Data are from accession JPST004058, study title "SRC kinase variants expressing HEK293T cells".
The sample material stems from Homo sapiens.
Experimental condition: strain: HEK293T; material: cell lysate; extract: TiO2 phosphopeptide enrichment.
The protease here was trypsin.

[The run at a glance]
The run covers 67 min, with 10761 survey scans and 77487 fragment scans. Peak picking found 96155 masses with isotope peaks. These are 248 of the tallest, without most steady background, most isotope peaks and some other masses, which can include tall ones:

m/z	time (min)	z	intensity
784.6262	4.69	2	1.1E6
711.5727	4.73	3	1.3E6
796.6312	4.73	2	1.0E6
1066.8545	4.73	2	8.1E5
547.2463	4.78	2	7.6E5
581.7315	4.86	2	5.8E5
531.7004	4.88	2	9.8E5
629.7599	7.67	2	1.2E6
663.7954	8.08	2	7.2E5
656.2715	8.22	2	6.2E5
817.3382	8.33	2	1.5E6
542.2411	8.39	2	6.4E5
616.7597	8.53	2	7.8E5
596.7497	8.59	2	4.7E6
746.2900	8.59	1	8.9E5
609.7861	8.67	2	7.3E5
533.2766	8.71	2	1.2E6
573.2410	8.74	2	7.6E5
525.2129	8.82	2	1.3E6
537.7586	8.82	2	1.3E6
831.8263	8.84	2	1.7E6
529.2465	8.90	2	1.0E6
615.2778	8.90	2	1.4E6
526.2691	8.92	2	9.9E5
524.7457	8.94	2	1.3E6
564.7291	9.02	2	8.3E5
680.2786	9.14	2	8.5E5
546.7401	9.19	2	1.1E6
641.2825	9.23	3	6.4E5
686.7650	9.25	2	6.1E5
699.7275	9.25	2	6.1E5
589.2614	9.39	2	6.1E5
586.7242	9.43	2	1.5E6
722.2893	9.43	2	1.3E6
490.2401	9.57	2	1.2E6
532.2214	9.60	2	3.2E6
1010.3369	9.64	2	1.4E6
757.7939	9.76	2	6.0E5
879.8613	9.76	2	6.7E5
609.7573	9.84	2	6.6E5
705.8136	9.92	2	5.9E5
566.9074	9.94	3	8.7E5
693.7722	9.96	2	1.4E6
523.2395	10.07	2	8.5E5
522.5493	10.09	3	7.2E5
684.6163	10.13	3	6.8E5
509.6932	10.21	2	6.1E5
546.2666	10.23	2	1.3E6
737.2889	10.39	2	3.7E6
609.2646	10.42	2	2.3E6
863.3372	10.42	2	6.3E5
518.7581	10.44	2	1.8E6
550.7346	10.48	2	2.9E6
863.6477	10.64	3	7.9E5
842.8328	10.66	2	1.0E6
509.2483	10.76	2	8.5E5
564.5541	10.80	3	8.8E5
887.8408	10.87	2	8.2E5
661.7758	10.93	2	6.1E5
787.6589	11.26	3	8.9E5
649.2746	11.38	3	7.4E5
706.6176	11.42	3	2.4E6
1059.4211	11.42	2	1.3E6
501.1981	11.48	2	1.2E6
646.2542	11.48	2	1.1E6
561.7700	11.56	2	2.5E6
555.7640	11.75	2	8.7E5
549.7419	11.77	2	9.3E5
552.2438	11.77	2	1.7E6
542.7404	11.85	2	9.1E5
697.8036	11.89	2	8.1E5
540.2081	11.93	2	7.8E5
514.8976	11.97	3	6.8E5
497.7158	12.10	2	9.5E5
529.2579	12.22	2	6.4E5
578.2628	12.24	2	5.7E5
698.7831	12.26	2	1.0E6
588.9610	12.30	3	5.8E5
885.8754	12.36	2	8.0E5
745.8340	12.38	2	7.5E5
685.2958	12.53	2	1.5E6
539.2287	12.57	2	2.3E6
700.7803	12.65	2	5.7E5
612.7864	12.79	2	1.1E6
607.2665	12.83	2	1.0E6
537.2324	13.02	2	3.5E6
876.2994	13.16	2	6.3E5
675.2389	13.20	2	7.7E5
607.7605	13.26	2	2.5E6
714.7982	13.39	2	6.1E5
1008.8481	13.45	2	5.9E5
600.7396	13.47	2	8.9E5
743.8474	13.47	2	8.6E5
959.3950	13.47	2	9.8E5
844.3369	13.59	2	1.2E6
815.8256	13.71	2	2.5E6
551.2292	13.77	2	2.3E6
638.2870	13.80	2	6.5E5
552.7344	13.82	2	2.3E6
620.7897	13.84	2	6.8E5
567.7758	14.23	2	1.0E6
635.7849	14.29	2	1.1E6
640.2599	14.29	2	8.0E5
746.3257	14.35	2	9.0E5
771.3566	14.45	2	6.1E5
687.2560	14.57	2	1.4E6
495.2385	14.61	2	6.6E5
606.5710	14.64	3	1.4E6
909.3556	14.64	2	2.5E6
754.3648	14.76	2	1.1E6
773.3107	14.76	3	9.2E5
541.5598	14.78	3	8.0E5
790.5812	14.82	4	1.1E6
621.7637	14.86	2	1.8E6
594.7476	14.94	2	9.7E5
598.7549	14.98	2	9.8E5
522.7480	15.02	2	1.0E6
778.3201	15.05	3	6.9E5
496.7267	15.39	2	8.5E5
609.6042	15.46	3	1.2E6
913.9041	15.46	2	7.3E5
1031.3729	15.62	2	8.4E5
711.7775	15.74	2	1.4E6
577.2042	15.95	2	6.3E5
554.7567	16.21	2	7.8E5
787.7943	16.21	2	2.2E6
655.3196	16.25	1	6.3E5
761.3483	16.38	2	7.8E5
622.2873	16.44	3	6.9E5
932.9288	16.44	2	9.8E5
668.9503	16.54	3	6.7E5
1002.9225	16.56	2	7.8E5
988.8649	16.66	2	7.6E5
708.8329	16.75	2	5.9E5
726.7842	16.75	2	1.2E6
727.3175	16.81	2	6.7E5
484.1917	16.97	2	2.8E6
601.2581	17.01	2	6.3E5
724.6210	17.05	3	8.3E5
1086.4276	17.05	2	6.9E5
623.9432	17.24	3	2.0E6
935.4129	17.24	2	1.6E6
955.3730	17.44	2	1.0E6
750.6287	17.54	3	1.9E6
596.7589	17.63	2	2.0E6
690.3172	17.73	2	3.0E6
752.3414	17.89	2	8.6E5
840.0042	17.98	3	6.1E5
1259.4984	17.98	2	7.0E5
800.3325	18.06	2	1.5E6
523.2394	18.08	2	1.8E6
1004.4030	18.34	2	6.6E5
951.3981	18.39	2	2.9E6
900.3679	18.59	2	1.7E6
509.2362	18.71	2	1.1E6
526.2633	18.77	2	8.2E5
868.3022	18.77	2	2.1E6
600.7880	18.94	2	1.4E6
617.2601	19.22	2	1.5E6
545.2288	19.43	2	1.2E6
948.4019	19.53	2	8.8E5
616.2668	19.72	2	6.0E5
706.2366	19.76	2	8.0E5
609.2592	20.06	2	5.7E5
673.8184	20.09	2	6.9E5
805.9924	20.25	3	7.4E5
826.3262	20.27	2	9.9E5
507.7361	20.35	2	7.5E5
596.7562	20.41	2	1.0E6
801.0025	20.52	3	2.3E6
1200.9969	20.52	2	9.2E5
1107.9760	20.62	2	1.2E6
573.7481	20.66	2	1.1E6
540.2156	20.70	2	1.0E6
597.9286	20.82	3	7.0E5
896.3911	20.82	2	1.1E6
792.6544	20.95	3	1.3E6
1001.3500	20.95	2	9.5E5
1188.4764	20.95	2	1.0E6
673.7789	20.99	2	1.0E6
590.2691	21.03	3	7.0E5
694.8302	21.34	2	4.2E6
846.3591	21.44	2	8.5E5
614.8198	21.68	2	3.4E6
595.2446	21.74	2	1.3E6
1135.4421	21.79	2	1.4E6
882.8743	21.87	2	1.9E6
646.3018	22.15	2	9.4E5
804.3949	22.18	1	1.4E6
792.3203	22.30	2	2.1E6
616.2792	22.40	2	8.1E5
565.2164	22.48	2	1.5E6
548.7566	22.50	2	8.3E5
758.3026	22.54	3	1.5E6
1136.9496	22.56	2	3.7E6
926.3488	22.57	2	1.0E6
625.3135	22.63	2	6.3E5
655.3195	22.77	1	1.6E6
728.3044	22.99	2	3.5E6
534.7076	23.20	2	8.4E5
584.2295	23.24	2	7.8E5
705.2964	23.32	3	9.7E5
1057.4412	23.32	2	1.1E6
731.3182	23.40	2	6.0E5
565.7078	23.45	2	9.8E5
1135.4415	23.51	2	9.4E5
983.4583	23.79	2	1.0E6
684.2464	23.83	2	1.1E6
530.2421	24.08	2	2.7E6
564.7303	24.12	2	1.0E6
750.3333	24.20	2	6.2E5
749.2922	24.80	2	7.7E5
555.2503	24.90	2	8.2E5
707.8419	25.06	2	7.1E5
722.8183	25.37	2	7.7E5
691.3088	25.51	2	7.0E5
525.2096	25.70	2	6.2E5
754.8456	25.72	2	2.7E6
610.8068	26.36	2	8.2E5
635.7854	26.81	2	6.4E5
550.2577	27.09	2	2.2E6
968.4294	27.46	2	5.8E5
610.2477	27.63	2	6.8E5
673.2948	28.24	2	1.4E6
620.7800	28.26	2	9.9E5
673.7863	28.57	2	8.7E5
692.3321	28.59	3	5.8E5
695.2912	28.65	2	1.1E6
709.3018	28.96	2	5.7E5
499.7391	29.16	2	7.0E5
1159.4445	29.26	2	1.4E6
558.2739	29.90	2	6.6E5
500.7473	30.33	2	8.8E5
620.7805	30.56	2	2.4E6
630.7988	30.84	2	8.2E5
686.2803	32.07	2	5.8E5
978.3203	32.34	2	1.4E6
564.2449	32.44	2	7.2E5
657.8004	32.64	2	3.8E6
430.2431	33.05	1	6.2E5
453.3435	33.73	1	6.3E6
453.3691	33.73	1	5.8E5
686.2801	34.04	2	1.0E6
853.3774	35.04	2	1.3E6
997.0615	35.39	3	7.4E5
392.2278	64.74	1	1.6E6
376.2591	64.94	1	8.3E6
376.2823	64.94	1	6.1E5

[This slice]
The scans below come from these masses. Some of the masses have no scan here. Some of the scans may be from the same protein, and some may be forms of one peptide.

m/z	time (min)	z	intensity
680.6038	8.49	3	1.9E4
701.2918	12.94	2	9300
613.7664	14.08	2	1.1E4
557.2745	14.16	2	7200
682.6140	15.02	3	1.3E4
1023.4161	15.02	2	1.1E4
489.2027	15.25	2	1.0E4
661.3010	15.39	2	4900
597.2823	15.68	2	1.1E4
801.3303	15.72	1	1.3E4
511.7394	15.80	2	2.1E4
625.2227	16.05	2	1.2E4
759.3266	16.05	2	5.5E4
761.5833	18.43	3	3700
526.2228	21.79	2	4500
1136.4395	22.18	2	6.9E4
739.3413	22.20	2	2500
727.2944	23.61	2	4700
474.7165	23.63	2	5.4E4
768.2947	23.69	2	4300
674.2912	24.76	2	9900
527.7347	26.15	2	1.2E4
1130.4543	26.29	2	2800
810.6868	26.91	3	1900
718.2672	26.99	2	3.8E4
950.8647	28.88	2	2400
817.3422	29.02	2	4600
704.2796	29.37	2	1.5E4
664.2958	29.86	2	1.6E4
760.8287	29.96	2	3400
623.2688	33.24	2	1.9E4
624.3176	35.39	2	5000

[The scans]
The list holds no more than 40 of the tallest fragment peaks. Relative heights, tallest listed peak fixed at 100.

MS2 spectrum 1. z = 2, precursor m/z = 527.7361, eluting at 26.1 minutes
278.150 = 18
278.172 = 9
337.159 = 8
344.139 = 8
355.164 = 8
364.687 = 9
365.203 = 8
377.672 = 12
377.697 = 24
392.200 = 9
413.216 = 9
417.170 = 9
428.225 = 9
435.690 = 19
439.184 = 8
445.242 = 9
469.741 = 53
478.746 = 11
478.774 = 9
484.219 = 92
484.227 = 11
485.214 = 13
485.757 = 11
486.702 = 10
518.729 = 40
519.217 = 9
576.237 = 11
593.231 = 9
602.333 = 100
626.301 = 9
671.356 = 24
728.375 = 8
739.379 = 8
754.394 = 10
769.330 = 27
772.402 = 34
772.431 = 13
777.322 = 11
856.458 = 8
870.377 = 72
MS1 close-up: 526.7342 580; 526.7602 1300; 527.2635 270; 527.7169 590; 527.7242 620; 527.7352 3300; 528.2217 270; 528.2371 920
Ion assignments:
- y2, 278.150
- y3, 392.200
- y5, 602.333
- y6, 769.330
- y7, 870.377
- y7^2, 435.690
- y8^2, 484.219
- b7, 777.322
- y6-H3PO4, 671.356
- y7-H3PO4, 772.402
- b4-H3PO4, 355.164
- parent-H3PO4^2, 478.746
- parent-H2O^2, 518.729
- parent-NH3^2, 519.217
Possible peptides:
1. SPTS[+79.9663]PLNMK, 99%

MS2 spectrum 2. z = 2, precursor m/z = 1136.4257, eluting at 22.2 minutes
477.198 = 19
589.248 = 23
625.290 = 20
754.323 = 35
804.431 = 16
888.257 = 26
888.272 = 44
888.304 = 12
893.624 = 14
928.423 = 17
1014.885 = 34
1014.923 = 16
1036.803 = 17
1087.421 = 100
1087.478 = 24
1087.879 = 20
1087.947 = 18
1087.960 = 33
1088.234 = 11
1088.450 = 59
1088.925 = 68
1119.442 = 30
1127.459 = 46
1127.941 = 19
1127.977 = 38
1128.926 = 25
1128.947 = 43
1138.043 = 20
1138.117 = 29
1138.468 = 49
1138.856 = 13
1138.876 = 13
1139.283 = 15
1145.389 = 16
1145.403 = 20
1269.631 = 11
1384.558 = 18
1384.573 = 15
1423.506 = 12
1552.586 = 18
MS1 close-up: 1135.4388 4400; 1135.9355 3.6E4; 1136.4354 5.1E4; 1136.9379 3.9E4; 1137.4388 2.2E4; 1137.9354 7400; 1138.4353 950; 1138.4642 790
Ion assignments:
- y5, 625.290
- y6, 754.323
- y11, 1384.573
- b4, 477.198
- b7, 888.272
- b9, 1145.403
- parent-H3PO4^2, 1087.421
Possible peptides:
1. VFDDES[+79.9663]DEKEDEEYADEK, 90%

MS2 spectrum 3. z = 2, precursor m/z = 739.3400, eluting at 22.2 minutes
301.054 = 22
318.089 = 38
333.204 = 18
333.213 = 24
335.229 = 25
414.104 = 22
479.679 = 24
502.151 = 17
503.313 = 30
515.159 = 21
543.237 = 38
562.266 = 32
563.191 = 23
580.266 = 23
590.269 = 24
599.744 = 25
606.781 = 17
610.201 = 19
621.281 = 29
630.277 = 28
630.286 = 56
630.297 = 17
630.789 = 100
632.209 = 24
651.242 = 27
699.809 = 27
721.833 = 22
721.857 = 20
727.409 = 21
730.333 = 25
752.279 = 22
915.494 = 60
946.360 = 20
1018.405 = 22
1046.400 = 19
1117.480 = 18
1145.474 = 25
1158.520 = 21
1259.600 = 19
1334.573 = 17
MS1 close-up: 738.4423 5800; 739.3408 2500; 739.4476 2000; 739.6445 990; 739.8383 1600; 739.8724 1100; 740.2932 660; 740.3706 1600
Ion assignments:
- y3, 333.213
- y5, 503.313
- y7, 727.409
- y9, 915.494
- y10, 1158.520
- y11^2, 630.286
- b4, 563.191
- b9, 1046.400
- b10, 1145.474
- y11-H2O^2, 621.281
- b5-H2O, 632.209
- a9, 1018.405
- parent-H2O^2, 730.333
Possible peptides:
1. AFTY[+79.9663]STSHAVSVK, 99%

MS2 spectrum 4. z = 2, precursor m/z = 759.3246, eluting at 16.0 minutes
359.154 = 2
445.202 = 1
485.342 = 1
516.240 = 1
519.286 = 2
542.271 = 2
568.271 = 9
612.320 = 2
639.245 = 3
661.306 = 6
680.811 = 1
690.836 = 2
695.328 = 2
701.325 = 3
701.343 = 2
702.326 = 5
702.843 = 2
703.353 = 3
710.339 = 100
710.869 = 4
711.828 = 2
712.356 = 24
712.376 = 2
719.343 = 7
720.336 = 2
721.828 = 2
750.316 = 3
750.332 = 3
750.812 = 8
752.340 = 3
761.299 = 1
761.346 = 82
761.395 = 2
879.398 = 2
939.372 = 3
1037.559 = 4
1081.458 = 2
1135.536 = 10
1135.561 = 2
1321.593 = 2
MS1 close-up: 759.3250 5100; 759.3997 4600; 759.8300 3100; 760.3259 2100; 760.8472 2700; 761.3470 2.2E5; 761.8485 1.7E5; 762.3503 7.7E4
Ion assignments:
- y7, 879.398
- y9, 1081.458
- b5, 639.245
- y4-NH3, 516.240
- parent-H3PO4^2, 710.339
- parent-H2O^2, 750.316
- parent-NH3^2, 750.812
- internal TQE, 359.154
Possible peptides:
1. RLS[+79.9663]SDC[+57.0215]SVTQER, 55%
2. RLSS[+79.9663]DC[+57.0215]SVTQER, 5%

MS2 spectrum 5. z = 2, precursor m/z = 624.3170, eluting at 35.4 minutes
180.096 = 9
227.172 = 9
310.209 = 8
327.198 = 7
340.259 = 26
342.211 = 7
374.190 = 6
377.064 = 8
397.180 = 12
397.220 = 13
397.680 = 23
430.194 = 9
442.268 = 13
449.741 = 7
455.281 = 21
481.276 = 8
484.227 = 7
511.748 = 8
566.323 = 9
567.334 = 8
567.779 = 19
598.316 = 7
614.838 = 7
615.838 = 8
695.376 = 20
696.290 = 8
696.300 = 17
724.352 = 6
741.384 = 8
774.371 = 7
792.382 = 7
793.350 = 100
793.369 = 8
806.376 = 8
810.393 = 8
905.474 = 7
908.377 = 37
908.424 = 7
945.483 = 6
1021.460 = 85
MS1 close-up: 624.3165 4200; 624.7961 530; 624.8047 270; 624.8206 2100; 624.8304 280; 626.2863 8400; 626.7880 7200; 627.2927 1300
Ion assignments:
- y4, 442.268
- y6, 696.300
- y7, 793.350
- y7^2, 397.180
- y8, 908.377
- y9, 1021.460
- y10^2, 567.779
- b2, 227.172
- b3, 340.259
- b4, 455.281
- b7, 806.376
- y3-H2O, 327.198
- y6-H3PO4, 598.316
- y7-H3PO4, 695.376
- y8-H3PO4, 810.393
Possible peptides:
1. LLLDPSS[+79.9663]PPTK, 70%
2. LLLDPS[+79.9663]SPPTK, 25%

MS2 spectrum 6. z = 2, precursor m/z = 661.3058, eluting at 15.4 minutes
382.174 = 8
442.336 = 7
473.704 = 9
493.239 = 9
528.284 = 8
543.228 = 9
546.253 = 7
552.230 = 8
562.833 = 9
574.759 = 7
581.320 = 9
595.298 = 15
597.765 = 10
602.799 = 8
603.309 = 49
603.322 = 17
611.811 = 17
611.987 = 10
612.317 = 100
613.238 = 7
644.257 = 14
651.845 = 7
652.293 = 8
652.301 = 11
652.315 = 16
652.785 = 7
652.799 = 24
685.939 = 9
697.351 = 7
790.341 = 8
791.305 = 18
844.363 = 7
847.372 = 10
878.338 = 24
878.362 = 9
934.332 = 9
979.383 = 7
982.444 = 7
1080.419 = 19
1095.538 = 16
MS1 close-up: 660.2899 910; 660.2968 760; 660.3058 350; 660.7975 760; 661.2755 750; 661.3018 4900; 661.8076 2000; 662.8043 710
Ion assignments:
- y6, 697.351
- y9, 1080.419
- y9-H3PO4, 982.444
- y10-H3PO4, 1095.538
- parent-H3PO4^2, 612.317
- parent-H2O^2, 652.301
- parent-NH3^2, 652.785
Possible peptides:
1. KLSS[+79.9663]ETYSQAK, 45%
2. KLS[+79.9663]SETYSQAK, 35%

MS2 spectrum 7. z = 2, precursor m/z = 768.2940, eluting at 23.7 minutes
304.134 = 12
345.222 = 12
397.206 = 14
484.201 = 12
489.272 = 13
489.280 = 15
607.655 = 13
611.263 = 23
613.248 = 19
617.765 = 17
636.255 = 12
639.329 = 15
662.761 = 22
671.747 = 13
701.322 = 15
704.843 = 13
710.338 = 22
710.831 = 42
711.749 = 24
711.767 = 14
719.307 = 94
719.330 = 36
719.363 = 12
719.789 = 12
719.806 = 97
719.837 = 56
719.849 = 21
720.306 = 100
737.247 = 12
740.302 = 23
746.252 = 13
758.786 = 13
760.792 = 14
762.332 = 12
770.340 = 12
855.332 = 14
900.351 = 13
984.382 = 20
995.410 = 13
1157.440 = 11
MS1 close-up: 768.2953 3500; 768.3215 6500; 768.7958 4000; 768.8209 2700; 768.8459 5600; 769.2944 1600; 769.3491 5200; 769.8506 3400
Ion assignments:
- y5, 611.263
- y6, 740.302
- y7, 855.332
- y8, 984.382
- y12^2, 711.749
- y12-H3PO4^2, 662.761
- b4-H3PO4, 397.206
- parent-H3PO4^2, 719.307
Possible peptides:
1. IVS[+79.9663]DGEDEDDSFK, 99%

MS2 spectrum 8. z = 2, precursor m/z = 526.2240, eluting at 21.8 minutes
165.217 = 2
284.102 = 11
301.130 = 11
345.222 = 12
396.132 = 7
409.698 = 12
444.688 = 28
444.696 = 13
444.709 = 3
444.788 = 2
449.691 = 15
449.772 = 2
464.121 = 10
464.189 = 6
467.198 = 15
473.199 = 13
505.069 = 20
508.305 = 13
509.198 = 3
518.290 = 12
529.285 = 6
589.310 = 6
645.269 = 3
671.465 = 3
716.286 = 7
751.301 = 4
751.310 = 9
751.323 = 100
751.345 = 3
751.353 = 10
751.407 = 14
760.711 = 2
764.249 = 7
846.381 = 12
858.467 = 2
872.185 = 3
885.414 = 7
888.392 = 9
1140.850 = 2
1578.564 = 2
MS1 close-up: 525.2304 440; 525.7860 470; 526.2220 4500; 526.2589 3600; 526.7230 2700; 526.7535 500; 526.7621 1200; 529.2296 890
Ion assignments:
- y3, 345.222
- y5, 751.323
- y6, 888.392
- y6^2, 444.688
- b2, 301.130
- b3, 464.189
- b5, 764.249
- internal YY[+79.9663]G, 464.121
Possible peptides:
1. YHYY[+79.9663]GIR, 80%
2. YHYY[+79.9663]GLR, 15%
3. YHY[+79.9663]YGIR, 5%

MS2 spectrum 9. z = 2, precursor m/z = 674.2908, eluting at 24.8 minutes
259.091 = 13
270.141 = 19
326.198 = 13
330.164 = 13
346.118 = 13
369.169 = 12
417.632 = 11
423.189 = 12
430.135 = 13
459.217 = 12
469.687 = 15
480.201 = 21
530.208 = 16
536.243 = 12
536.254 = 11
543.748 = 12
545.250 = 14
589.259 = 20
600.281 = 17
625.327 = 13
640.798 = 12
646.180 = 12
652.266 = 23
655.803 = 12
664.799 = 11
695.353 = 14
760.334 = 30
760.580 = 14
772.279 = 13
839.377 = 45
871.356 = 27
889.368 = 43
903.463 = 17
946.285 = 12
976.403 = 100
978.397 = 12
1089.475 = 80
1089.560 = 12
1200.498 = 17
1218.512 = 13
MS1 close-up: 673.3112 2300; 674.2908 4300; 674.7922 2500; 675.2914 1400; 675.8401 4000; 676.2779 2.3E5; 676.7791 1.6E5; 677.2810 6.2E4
Ion assignments:
- y6, 760.334
- y7, 889.368
- y8, 976.403
- y9, 1089.475
- y9^2, 545.250
- y10, 1218.512
- b2, 259.091
- b4, 459.217
- y7-H2O, 871.356
- y8-NH3^2, 480.201
- y9-H2O^2, 536.243
- y10-H2O, 1200.498
- internal ELS, 330.164
Possible peptides:
1. EELSEEGY[+79.9663]LAK, 99%

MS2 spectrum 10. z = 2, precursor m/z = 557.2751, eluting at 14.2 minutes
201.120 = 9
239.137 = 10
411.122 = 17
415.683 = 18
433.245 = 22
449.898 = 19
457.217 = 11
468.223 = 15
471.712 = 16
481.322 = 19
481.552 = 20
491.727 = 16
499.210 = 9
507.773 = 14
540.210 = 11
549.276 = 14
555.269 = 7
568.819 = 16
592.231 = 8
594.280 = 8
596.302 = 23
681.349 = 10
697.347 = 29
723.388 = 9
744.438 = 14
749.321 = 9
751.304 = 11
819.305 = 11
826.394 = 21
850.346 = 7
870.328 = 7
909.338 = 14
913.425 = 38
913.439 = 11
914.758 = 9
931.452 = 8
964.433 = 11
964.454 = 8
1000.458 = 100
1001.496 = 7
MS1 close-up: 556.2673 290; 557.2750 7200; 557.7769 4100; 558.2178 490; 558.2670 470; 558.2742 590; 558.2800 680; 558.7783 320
Ion assignments:
- y4, 433.245
- y5, 596.302
- y6, 697.347
- y7, 826.394
- y8, 913.425
- y8^2, 457.217
- y9, 1000.458
- b2, 201.120
- y9-H2O^2, 491.727
Possible peptides:
1. LSSETYSQAK, 99%

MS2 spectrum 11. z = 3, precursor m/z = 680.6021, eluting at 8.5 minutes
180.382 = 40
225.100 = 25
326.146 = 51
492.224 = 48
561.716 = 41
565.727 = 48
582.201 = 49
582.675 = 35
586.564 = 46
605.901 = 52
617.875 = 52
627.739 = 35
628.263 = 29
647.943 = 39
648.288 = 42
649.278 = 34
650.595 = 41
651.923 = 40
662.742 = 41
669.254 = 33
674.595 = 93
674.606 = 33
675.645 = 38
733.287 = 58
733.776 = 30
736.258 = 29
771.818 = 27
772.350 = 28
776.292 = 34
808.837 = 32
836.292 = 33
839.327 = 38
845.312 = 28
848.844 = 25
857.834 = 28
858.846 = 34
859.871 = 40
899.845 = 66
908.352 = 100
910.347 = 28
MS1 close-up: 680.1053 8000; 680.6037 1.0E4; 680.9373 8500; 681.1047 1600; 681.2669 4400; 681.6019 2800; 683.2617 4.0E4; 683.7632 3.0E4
Ion assignments:
- y5, 492.224
- y12^2, 771.818
- y14^2, 857.834
- y15^2, 908.352
- y15^3, 605.901
- b2, 225.100
- b3, 326.146
- b9^2, 561.716
- y15-NH3^2, 899.845
- parent-H3PO4^3, 647.943
- parent-H2O^3, 674.595
Possible peptides:
1. SHTGDRPY[+79.9663]QC[+57.0215]EHAGC[+57.0215]GK, 90%

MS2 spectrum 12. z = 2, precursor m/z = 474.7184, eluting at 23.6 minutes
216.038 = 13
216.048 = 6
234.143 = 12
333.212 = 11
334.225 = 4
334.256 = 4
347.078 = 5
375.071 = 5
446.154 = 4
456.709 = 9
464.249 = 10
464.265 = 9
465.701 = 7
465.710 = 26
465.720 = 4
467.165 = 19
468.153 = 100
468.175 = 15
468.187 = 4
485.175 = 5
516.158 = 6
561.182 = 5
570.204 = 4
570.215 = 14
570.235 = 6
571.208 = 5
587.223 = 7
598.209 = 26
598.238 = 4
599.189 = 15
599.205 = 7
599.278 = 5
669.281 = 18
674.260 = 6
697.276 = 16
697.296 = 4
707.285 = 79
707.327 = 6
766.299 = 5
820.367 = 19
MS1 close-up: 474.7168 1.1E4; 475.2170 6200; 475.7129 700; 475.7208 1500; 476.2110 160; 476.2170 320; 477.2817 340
Ion assignments:
- y2, 234.143
- y3, 333.212
- y4, 464.249
- y5, 707.285
- y6, 820.367
- b3, 485.175
- b3-H2O, 467.165
- b3-NH3, 468.153
- b4-H2O, 598.209
- b4-NH3, 599.189
- b5-H2O, 697.276
- parent-H2O^2, 465.710
- internal LY[+79.9663]MV, 587.223
Possible peptides:
1. QLY[+79.9663]MVSK, 99%

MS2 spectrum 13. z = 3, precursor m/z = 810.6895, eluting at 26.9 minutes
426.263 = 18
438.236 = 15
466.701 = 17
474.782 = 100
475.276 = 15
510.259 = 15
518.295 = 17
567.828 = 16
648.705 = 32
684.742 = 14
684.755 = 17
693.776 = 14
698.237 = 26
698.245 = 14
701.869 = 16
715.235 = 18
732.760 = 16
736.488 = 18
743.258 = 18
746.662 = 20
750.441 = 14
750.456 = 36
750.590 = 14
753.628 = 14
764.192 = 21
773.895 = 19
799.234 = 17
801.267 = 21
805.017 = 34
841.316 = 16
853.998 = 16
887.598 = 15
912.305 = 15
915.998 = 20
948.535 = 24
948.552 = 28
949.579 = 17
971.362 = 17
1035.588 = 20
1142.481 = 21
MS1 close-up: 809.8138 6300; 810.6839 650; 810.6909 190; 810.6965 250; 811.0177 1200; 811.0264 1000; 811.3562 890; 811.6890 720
Ion assignments:
- y7, 750.456
- y9, 948.552
- y9^2, 474.782
- y10, 1035.588
- y10^2, 518.295
- y11^2, 567.828
- b11^2, 648.705
- b12^2, 698.237
- b21^2, 1142.481
- b13-H2O^2, 732.760
- parent-NH3^3, 805.017
Possible peptides:
1. SNSQS[+79.9663]DSHDEEVSPTPPNPVVK, 20%
2. S[+79.9663]NSQSDSHDEEVSPTPPNPVVK, 15%
3. SNS[+79.9663]QSDSHDEEVSPTPPNPVVK, 15%
4. SNSQSDS[+79.9663]HDEEVSPTPPNPVVK, 10%

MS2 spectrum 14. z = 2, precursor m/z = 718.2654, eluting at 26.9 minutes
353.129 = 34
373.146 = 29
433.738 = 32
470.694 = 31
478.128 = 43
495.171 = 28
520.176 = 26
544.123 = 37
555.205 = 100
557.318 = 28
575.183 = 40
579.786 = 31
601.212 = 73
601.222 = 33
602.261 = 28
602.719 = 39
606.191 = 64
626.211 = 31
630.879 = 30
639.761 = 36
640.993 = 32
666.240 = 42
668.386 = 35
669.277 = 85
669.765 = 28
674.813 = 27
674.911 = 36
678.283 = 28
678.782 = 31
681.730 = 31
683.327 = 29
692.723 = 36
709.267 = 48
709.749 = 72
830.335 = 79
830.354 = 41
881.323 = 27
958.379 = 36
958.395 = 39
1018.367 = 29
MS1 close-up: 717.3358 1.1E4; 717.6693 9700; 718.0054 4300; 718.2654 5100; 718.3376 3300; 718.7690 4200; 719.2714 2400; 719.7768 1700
Ion assignments:
- y3, 555.205
- y5, 830.335
- y6, 958.395
- y7^2, 601.212
- b3, 478.128
- b4, 606.191
- b6, 881.323
- b7, 1018.367
- y4-NH3, 666.240
- parent-H3PO4^2, 669.277
- parent-H2O^2, 709.267
- parent-NH3^2, 709.749
Possible peptides:
1. SFY[+79.9663]QFQHY[+79.9663]R, 98%

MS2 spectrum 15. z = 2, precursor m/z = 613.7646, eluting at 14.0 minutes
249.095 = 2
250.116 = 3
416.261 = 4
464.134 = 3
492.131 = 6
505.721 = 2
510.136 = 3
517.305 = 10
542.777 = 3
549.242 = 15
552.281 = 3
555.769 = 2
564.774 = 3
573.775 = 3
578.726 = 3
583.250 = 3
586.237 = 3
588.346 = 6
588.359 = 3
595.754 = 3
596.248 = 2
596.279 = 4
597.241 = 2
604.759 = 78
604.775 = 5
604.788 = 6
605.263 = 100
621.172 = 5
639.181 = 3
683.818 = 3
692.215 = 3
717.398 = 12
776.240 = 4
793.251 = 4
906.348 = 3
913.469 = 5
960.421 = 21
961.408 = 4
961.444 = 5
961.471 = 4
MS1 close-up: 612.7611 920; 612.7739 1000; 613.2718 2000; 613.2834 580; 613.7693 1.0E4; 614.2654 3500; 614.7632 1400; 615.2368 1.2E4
Ion assignments:
- y3, 416.261
- y4, 517.305
- y5, 588.346
- y6, 717.398
- y7, 960.421
- y8^2, 549.242
- b3, 510.136
- b4, 639.181
- b2-H2O, 249.095
- b3-H2O, 492.131
- b4-H2O, 621.172
- b5-H2O, 692.215
- b6-H2O, 793.251
- b7-H2O, 906.348
- parent-H3PO4^2, 564.774
- parent-H2O^2, 604.759
- parent-H2O^2+i, 605.263
Possible peptides:
1. EHY[+79.9663]EATIQR, 99%

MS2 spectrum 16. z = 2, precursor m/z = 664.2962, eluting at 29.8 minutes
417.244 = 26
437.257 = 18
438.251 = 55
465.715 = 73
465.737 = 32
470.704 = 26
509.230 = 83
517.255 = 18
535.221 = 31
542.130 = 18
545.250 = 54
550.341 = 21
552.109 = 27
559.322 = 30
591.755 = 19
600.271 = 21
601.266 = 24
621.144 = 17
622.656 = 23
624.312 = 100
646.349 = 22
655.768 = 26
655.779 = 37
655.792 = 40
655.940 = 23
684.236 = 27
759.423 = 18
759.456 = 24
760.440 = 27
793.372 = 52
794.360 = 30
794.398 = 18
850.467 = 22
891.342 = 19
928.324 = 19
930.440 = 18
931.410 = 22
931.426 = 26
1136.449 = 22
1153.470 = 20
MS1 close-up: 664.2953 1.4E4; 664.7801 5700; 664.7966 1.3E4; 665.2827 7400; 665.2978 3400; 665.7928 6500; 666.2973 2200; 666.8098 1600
Ion assignments:
- y3, 437.257
- y4, 550.341
- y5, 793.372
- y6, 930.440
- y6^2, 465.715
- y7^2, 509.230
- b5, 535.221
- b7, 891.342
- b9, 1153.470
- y9-NH3^2, 600.271
- b9-NH3, 1136.449
- parent-NH3^2, 655.779
Possible peptides:
1. [-17.0265]-QQASHY[+79.9663]LYVR, 99%

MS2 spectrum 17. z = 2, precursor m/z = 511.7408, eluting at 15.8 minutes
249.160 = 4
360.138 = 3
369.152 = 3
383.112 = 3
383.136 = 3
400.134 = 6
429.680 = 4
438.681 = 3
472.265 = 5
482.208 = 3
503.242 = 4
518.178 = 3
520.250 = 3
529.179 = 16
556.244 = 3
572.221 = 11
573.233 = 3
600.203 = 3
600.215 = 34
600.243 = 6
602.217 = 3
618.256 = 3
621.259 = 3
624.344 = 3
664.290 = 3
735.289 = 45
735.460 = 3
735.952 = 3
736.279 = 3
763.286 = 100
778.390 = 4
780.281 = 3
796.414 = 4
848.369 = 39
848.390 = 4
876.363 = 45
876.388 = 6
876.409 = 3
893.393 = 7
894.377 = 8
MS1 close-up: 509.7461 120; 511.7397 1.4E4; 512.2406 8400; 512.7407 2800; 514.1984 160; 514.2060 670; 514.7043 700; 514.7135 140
Ion assignments:
- b2, 400.134
- b3, 529.179
- b4, 600.215
- b5, 763.286
- b6, 876.363
- b6^2, 438.681
- b2-NH3, 383.112
- b6-H2O^2, 429.680
- a4, 572.221
- a5, 735.289
- a6, 848.369
- internal REAY, 520.250
Possible peptides:
1. Y[+79.9663]REAYLK, 90%

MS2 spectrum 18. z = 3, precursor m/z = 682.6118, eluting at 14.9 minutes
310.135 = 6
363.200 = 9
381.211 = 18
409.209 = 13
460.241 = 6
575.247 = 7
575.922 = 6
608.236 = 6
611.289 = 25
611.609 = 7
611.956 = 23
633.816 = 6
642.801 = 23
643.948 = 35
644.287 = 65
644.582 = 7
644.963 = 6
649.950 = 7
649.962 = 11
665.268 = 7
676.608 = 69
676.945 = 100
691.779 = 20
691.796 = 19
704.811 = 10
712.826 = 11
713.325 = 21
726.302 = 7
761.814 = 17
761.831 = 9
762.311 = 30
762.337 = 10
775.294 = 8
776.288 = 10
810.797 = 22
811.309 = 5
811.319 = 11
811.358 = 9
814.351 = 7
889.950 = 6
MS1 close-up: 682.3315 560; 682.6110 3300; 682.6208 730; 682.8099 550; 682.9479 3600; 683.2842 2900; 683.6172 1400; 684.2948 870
Ion assignments:
- y11^2, 691.779
- y12^2, 775.294
- y13^2, 810.797
- y11-H3PO4^2, 642.801
- y12-H3PO4^2, 726.302
- y13-H3PO4^2, 761.814
- y14-H3PO4^2, 811.358
- b3-NH3, 310.135
- b4-NH3, 409.209
- b8-H2O, 814.351
- parent-H3PO4^3, 649.950
- parent-H2O^3, 676.608
- parent-NH3^3, 676.945
- y13-H3PO4^2+i, 762.311
Possible peptides:
1. QPTVAS[+79.9663]PAES[+79.9663]DEENRQK, 90%

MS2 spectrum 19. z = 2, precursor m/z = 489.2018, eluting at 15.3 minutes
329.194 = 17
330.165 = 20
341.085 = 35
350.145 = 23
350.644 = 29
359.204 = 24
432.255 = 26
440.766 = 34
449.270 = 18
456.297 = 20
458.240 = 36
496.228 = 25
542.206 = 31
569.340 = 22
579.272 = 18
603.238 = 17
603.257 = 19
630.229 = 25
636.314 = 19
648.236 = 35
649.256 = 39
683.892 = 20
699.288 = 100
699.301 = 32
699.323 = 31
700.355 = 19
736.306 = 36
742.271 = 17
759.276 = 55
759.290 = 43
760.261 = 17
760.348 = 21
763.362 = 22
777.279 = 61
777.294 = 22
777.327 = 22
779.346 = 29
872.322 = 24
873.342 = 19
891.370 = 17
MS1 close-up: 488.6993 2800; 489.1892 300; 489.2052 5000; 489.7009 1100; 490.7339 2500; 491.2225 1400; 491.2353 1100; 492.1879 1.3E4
Ion assignments:
- y4, 648.236
- y5, 777.279
- b3, 330.165
- y4-H2O, 630.229
- y5-H2O, 759.276
- y5-NH3, 760.261
- y6-NH3, 873.342
Possible peptides:
1. SLETY[+79.9663]ER, 85%

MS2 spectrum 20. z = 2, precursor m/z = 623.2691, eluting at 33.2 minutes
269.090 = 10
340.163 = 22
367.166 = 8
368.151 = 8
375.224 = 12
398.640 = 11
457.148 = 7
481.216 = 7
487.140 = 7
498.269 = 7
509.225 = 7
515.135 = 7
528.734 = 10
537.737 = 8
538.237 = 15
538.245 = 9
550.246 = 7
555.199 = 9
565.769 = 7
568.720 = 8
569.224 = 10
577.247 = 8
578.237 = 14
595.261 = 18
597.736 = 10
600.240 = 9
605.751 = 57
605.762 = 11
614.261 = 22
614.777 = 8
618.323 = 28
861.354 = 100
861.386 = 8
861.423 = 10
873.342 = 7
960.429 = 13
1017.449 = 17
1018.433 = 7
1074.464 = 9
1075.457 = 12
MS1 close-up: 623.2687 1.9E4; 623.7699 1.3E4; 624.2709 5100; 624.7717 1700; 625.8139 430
Ion assignments:
- y3, 375.224
- y5, 618.323
- y6, 861.354
- y7, 960.429
- y8, 1017.449
- y8^2, 509.225
- y9, 1074.464
- y9^2, 537.737
- y9-H2O^2, 528.734
- b4-NH3, 269.090
- b5-H2O, 367.166
- b5-NH3, 368.151
- parent-H2O^2, 614.261
- internal GGVY[+79.9663], 457.148
- internal Y[+79.9663]GW, 487.140
Possible peptides:
1. GNGGVY[+79.9663]GWDLK, 99%

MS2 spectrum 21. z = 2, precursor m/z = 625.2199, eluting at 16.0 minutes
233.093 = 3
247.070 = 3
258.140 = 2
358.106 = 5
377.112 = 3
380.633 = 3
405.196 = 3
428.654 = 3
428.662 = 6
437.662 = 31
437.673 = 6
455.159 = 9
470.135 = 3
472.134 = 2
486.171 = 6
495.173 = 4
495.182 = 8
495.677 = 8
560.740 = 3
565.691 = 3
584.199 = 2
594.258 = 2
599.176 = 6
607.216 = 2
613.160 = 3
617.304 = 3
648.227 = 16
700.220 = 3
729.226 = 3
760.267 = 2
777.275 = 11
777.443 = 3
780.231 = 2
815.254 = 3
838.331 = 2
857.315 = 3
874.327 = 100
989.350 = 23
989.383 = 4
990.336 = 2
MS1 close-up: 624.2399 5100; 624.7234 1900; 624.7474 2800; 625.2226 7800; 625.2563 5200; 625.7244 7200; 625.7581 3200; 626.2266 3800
Ion assignments:
- y3, 405.196
- y4, 648.227
- y5, 777.275
- y6, 874.327
- y6^2, 437.662
- y7, 989.350
- y7^2, 495.182
- y2-H2O, 258.140
- y5-NH3^2, 380.633
- y6-H2O^2, 428.662
- y7-H2O^2, 486.171
- b3-H2O, 358.106
- b4-H2O, 455.159
- b5-H2O, 584.199
- a2, 233.093
- internal PEY[+79.9663], 470.135
- internal PEY[+79.9663]E, 599.176
Possible peptides:
1. EMDPEY[+79.9663]EEK, 99%

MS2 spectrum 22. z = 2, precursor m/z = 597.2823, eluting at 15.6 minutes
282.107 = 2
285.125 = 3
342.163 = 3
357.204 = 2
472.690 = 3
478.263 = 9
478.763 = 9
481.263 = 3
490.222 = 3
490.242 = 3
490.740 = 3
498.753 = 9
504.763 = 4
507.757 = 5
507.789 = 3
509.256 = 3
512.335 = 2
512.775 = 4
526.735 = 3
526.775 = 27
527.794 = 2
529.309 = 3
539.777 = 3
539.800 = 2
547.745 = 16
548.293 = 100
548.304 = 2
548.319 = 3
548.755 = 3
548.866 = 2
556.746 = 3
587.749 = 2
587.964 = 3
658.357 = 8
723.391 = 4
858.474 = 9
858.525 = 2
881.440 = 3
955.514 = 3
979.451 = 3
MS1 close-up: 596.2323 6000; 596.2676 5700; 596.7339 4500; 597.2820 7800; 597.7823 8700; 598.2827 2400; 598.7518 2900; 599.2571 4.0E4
Ion assignments:
- y4, 529.309
- y5, 658.357
- y7, 858.474
- y8, 955.514
- y8^2, 478.263
- y9-H3PO4^2, 512.775
- b7-H3PO4, 723.391
- parent-H3PO4^2, 548.293
- y8^2+i, 478.763
Possible peptides:
1. AS[+79.9663]PSLERPEK, 99%

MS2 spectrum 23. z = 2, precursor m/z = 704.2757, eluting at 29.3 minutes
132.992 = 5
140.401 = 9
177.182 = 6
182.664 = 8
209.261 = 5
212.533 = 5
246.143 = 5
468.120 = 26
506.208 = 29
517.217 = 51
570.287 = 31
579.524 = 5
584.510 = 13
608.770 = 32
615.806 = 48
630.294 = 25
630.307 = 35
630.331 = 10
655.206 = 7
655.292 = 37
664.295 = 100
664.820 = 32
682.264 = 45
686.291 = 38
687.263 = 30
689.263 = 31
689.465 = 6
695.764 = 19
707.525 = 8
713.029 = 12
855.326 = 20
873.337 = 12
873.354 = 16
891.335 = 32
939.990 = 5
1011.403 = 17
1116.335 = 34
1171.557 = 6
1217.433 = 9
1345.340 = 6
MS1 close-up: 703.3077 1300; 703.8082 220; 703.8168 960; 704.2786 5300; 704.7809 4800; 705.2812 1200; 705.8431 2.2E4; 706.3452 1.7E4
Compared with scan 16, the neutral mass is about 79.96 Da heavier. The peaks in common include scan 16's b7. Shifted by that mass: that scan's y3 to 517.217, y4 to 630.307, y5 to 873.337.
Ion assignments:
- y3, 517.217
- y4, 630.307
- y5, 873.337
- b7, 891.335
- parent-H3PO4^2, 655.292
- parent-NH3^2, 695.764
Possible peptides:
1. [-17.0265]-QQASHY[+79.9663]LY[+79.9663]VR, 70%

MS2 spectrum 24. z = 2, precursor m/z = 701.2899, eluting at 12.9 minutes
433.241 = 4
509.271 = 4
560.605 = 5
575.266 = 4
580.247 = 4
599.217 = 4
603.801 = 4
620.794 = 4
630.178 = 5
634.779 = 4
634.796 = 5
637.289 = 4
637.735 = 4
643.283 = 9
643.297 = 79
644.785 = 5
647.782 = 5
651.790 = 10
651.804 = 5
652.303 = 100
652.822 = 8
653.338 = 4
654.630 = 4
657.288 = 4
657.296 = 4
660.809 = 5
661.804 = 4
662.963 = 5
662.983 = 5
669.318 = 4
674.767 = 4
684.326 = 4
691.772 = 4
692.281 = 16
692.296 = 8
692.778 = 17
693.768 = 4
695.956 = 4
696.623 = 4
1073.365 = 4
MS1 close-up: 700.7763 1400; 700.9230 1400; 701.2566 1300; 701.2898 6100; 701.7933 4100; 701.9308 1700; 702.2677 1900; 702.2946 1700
Ion assignments:
- y4, 433.241
- y8, 1073.365
- parent-H3PO4^2, 652.303
- parent-H2O^2, 692.281
- parent-NH3^2, 692.778
Possible peptides:
1. KLSS[+79.9663]ETY[+79.9663]SQAK, 30%
2. KLSSET[+79.9663]Y[+79.9663]SQAK, 10%
3. KLS[+79.9663]SETY[+79.9663]SQAK, 5%

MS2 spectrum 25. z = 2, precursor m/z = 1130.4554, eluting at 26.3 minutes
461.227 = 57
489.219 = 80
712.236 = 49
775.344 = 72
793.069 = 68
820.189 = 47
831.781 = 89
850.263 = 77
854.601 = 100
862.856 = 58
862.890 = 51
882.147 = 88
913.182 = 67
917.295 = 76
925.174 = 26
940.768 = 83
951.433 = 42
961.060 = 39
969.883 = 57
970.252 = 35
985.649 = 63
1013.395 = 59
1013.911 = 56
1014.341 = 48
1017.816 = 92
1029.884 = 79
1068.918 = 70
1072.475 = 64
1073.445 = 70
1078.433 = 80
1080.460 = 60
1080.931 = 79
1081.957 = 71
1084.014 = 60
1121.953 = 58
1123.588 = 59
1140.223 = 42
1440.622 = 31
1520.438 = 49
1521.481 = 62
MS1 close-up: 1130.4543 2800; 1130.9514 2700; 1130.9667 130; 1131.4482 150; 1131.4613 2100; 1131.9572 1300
Ion assignments: nothing assigned
Possible peptides: not identified

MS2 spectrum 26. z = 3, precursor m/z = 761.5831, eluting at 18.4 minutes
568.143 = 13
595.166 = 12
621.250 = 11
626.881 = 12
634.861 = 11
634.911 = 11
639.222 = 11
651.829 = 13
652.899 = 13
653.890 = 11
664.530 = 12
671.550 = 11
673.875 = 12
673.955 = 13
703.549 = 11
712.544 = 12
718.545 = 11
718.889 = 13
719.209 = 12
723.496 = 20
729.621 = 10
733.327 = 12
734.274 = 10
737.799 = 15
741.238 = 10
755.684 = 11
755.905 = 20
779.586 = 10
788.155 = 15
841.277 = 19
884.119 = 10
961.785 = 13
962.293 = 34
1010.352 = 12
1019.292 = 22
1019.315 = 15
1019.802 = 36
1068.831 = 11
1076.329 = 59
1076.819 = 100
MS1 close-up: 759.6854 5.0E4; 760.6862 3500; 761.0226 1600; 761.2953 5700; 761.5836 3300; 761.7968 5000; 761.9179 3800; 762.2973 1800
Ion assignments:
- y17^3, 718.889
- b15^2, 961.785
- b16^2, 1019.292
- b17^2, 1076.329
- y17-H2O^2, 1068.831
- parent-NH3^3, 755.905
- b16^2+i, 1019.802
Possible peptides:
1. KREDDDDDDDDDDDY[+79.9663]DNL, 60%

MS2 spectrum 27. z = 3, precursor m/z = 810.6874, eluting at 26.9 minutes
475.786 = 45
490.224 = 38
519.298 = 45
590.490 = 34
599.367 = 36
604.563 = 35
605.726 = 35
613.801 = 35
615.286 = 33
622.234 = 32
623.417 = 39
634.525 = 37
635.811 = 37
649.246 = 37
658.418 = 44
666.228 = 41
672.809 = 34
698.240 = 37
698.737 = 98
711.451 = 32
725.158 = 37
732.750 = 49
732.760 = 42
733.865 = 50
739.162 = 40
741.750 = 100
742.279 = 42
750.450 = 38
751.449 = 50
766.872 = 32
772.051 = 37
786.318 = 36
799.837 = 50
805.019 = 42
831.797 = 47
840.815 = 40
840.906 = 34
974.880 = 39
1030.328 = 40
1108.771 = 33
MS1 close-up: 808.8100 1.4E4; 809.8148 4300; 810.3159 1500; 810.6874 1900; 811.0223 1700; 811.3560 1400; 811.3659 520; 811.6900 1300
Ion assignments:
- y7, 750.450
- b12^2, 698.240
- b13^2, 741.750
- b15^2, 840.815
- b12-H3PO4^2, 649.246
- b13-H2O^2, 732.750
- b15-H2O^2, 831.797
- parent-NH3^3, 805.019
Possible peptides:
1. S[+79.9663]NSQSDSHDEEVSPTPPNPVVK, 25%
2. SNSQS[+79.9663]DSHDEEVSPTPPNPVVK, 10%
3. SNSQSDSHDEEVS[+79.9663]PTPPNPVVK, 5%
4. SNS[+79.9663]QSDSHDEEVSPTPPNPVVK, 5%

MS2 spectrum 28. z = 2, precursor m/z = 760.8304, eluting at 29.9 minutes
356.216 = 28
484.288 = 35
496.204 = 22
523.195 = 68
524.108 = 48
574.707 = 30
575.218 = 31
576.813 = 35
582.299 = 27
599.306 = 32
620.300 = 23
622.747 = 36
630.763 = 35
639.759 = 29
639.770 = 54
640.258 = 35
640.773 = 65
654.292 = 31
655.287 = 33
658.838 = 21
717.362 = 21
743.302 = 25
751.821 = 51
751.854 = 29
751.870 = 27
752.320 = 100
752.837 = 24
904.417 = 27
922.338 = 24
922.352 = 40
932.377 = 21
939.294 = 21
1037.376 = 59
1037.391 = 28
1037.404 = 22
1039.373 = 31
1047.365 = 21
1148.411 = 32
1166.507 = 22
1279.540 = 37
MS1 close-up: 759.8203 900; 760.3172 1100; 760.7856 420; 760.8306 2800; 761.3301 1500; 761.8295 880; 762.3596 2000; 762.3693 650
Ion assignments:
- y6, 922.352
- y7, 1037.376
- y9^2, 639.770
- b3, 356.216
- b5, 599.306
- y8-NH3, 1148.411
- y8-NH3^2, 574.707
- y9-H2O^2, 630.763
- parent-H2O^2, 751.821
- parent-NH3^2, 752.320
Possible peptides:
1. ELLQDYY[+79.9663]MTHK, 50%
2. ELLQDY[+79.9663]YMTHK, 35%

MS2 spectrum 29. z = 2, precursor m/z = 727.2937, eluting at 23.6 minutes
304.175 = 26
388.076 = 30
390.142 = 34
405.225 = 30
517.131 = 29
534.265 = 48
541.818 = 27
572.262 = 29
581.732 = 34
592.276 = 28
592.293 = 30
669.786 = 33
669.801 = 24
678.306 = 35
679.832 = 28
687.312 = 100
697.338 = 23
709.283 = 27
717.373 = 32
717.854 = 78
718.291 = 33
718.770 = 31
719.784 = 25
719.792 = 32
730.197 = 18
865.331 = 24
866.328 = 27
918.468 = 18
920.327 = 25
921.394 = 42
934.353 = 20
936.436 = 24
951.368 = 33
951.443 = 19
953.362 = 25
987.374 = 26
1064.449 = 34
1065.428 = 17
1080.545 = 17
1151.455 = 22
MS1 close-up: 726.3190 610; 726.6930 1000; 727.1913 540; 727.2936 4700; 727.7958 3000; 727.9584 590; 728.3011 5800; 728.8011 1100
Ion assignments:
- y2, 390.142
- y6, 920.327
- b2, 304.175
- b3, 405.225
- b4, 534.265
- b5, 697.338
- b7, 951.368
- b8, 1064.449
- b7-NH3, 934.353
- parent-H3PO4^2, 678.306
- parent-H2O^2, 718.291
- parent-NH3^2, 718.770
Possible peptides:
1. RFTEYS[+79.9663]SLY[+79.9663]K, 40%
2. RFTEY[+79.9663]SSLY[+79.9663]K, 40%
3. RFTEYSS[+79.9663]LY[+79.9663]K, 15%

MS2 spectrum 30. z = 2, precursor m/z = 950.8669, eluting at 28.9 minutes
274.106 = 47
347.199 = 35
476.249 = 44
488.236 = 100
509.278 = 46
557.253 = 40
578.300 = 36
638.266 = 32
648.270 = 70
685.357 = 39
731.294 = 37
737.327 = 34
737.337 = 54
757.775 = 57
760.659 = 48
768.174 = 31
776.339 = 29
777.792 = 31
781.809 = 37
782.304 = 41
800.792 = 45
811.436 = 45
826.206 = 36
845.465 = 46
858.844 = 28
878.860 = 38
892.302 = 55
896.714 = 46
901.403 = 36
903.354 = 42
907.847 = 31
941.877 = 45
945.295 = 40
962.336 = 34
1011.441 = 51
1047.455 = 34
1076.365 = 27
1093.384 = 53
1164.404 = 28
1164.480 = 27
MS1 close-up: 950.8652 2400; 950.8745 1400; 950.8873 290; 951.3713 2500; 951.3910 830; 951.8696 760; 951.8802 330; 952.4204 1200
Ion assignments:
- y3, 347.199
- y4, 476.249
- y6, 737.327
- y12^2, 757.775
- b3, 274.106
- b5, 488.236
- b6, 648.270
- b8, 962.336
- b9, 1093.384
- b10, 1164.404
- parent-H2O^2, 941.877
Possible peptides:
1. SGEITC[+57.0215]Y[+79.9663]AMAC[+57.0215]TETAR, 98%

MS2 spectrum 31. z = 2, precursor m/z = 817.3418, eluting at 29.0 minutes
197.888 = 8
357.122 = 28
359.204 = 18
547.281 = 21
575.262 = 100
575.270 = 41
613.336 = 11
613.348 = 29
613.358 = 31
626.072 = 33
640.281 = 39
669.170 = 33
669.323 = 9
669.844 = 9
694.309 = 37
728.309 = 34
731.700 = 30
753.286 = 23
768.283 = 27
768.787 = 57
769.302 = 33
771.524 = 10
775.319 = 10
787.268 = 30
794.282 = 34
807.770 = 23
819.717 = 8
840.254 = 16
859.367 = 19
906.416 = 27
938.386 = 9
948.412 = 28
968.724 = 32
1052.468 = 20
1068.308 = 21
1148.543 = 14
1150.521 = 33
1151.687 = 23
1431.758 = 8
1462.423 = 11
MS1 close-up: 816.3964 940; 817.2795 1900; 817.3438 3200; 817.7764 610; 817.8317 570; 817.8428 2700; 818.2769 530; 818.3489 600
Ion assignments:
- y5, 775.319
- y6, 938.386
- b2, 357.122
- b6, 859.367
Possible peptides:
1. Y[+79.9663]LEPLYNDY[+79.9663]RK, 85%

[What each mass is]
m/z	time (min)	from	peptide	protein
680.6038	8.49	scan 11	SHTGDRPY[+79.9663]QC[+57.0215]EHAGC[+57.0215]GK	ZNF143
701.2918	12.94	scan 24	KLSS[+79.9663]ETY[+79.9663]SQAK (only a guess)	NSUN2, if the peptide is right
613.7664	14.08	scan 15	EHY[+79.9663]EATIQR	CEP131
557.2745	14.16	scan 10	LSSETYSQAK	NSUN2
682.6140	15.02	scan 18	QPTVAS[+79.9663]PAES[+79.9663]DEENRQK	SATB1
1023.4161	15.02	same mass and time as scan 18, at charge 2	QPTVAS[+79.9663]PAES[+79.9663]DEENRQK	SATB1
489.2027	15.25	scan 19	SLETY[+79.9663]ER	VPS72
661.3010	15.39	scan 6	KLSS[+79.9663]ETYSQAK (site uncertain)	NSUN2
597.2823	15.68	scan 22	AS[+79.9663]PSLERPEK	KRR1
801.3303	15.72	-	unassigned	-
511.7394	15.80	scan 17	Y[+79.9663]REAYLK	KRR1
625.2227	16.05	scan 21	EMDPEY[+79.9663]EEK	SMARCA1
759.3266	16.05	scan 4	RLS[+79.9663]SDC[+57.0215]SVTQER (uncertain)	NEK4, if the peptide is right
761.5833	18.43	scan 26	KREDDDDDDDDDDDY[+79.9663]DNL (uncertain)	TAF9, if the peptide is right
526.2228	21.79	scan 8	YHYY[+79.9663]GIR (site uncertain)	RFX2 (or a close relative)
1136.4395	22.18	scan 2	VFDDES[+79.9663]DEKEDEEYADEK	HTATSF1
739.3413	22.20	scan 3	AFTY[+79.9663]STSHAVSVK	ZNF121
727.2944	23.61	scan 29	RFTEYS[+79.9663]SLY[+79.9663]K (site uncertain)	ZNF143 (or a close relative)
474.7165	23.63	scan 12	QLY[+79.9663]MVSK	NSUN2
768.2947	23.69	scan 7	IVS[+79.9663]DGEDEDDSFK	ERCC6L
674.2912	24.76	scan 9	EELSEEGY[+79.9663]LAK	DNMT1
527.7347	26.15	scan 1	SPTS[+79.9663]PLNMK	SMARCA1
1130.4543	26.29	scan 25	unassigned	-
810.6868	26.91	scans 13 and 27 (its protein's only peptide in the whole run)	S[+79.9663]NSQSDSHDEEVSPTPPNPVVK (only a guess)	PRKAR1B, if the peptide is right (rests on one peptide)
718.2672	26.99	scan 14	SFY[+79.9663]QFQHY[+79.9663]R	MTREX
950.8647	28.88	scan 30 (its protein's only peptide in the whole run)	SGEITC[+57.0215]Y[+79.9663]AMAC[+57.0215]TETAR	TDRD7 (rests on one peptide)
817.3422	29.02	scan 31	Y[+79.9663]LEPLYNDY[+79.9663]RK	PRPF38A
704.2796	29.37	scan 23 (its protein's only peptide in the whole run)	[-17.0265]-QQASHY[+79.9663]LY[+79.9663]VR (uncertain)	RRP7A, if the peptide is right (rests on one peptide)
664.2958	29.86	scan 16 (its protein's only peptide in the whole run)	[-17.0265]-QQASHY[+79.9663]LYVR	RRP7A (rests on one peptide)
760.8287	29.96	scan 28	ELLQDYY[+79.9663]MTHK (site uncertain)	ZHX3
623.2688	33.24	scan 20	GNGGVY[+79.9663]GWDLK	DPM1
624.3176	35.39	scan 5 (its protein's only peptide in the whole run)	LLLDPSS[+79.9663]PPTK (site uncertain)	LAMTOR1 (rests on one peptide)

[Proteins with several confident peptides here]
- Scans 1 and 21: 2 peptides of SWI/SNF-related matrix-associated actin-dependent regulator of chromatin subfamily A member 1 (SMARCA1, P28370). These scans cover residues 78-86 and 116-124 of its 1042 residues.
- Scans 6, 10 and 12: 3 peptides of RNA cytosine C(5)-methyltransferase NSUN2 (NSUN2, Q08J23). These scans cover residues 559-565 and 640-650 of its 767 residues. Scan 24 may belong here too.
- Scans 11 and 29: 2 peptides of Zinc finger protein 143 (ZNF143, P52747). These scans cover residues 260-276 and 397-406 of its 638 residues. 1 of the peptides could also come from a close relative.
- Scans 17 and 22: 2 peptides of KRR1 small subunit processome component homolog (KRR1, Q13601). These scans cover residues 2-11 and 67-73 of its 381 residues.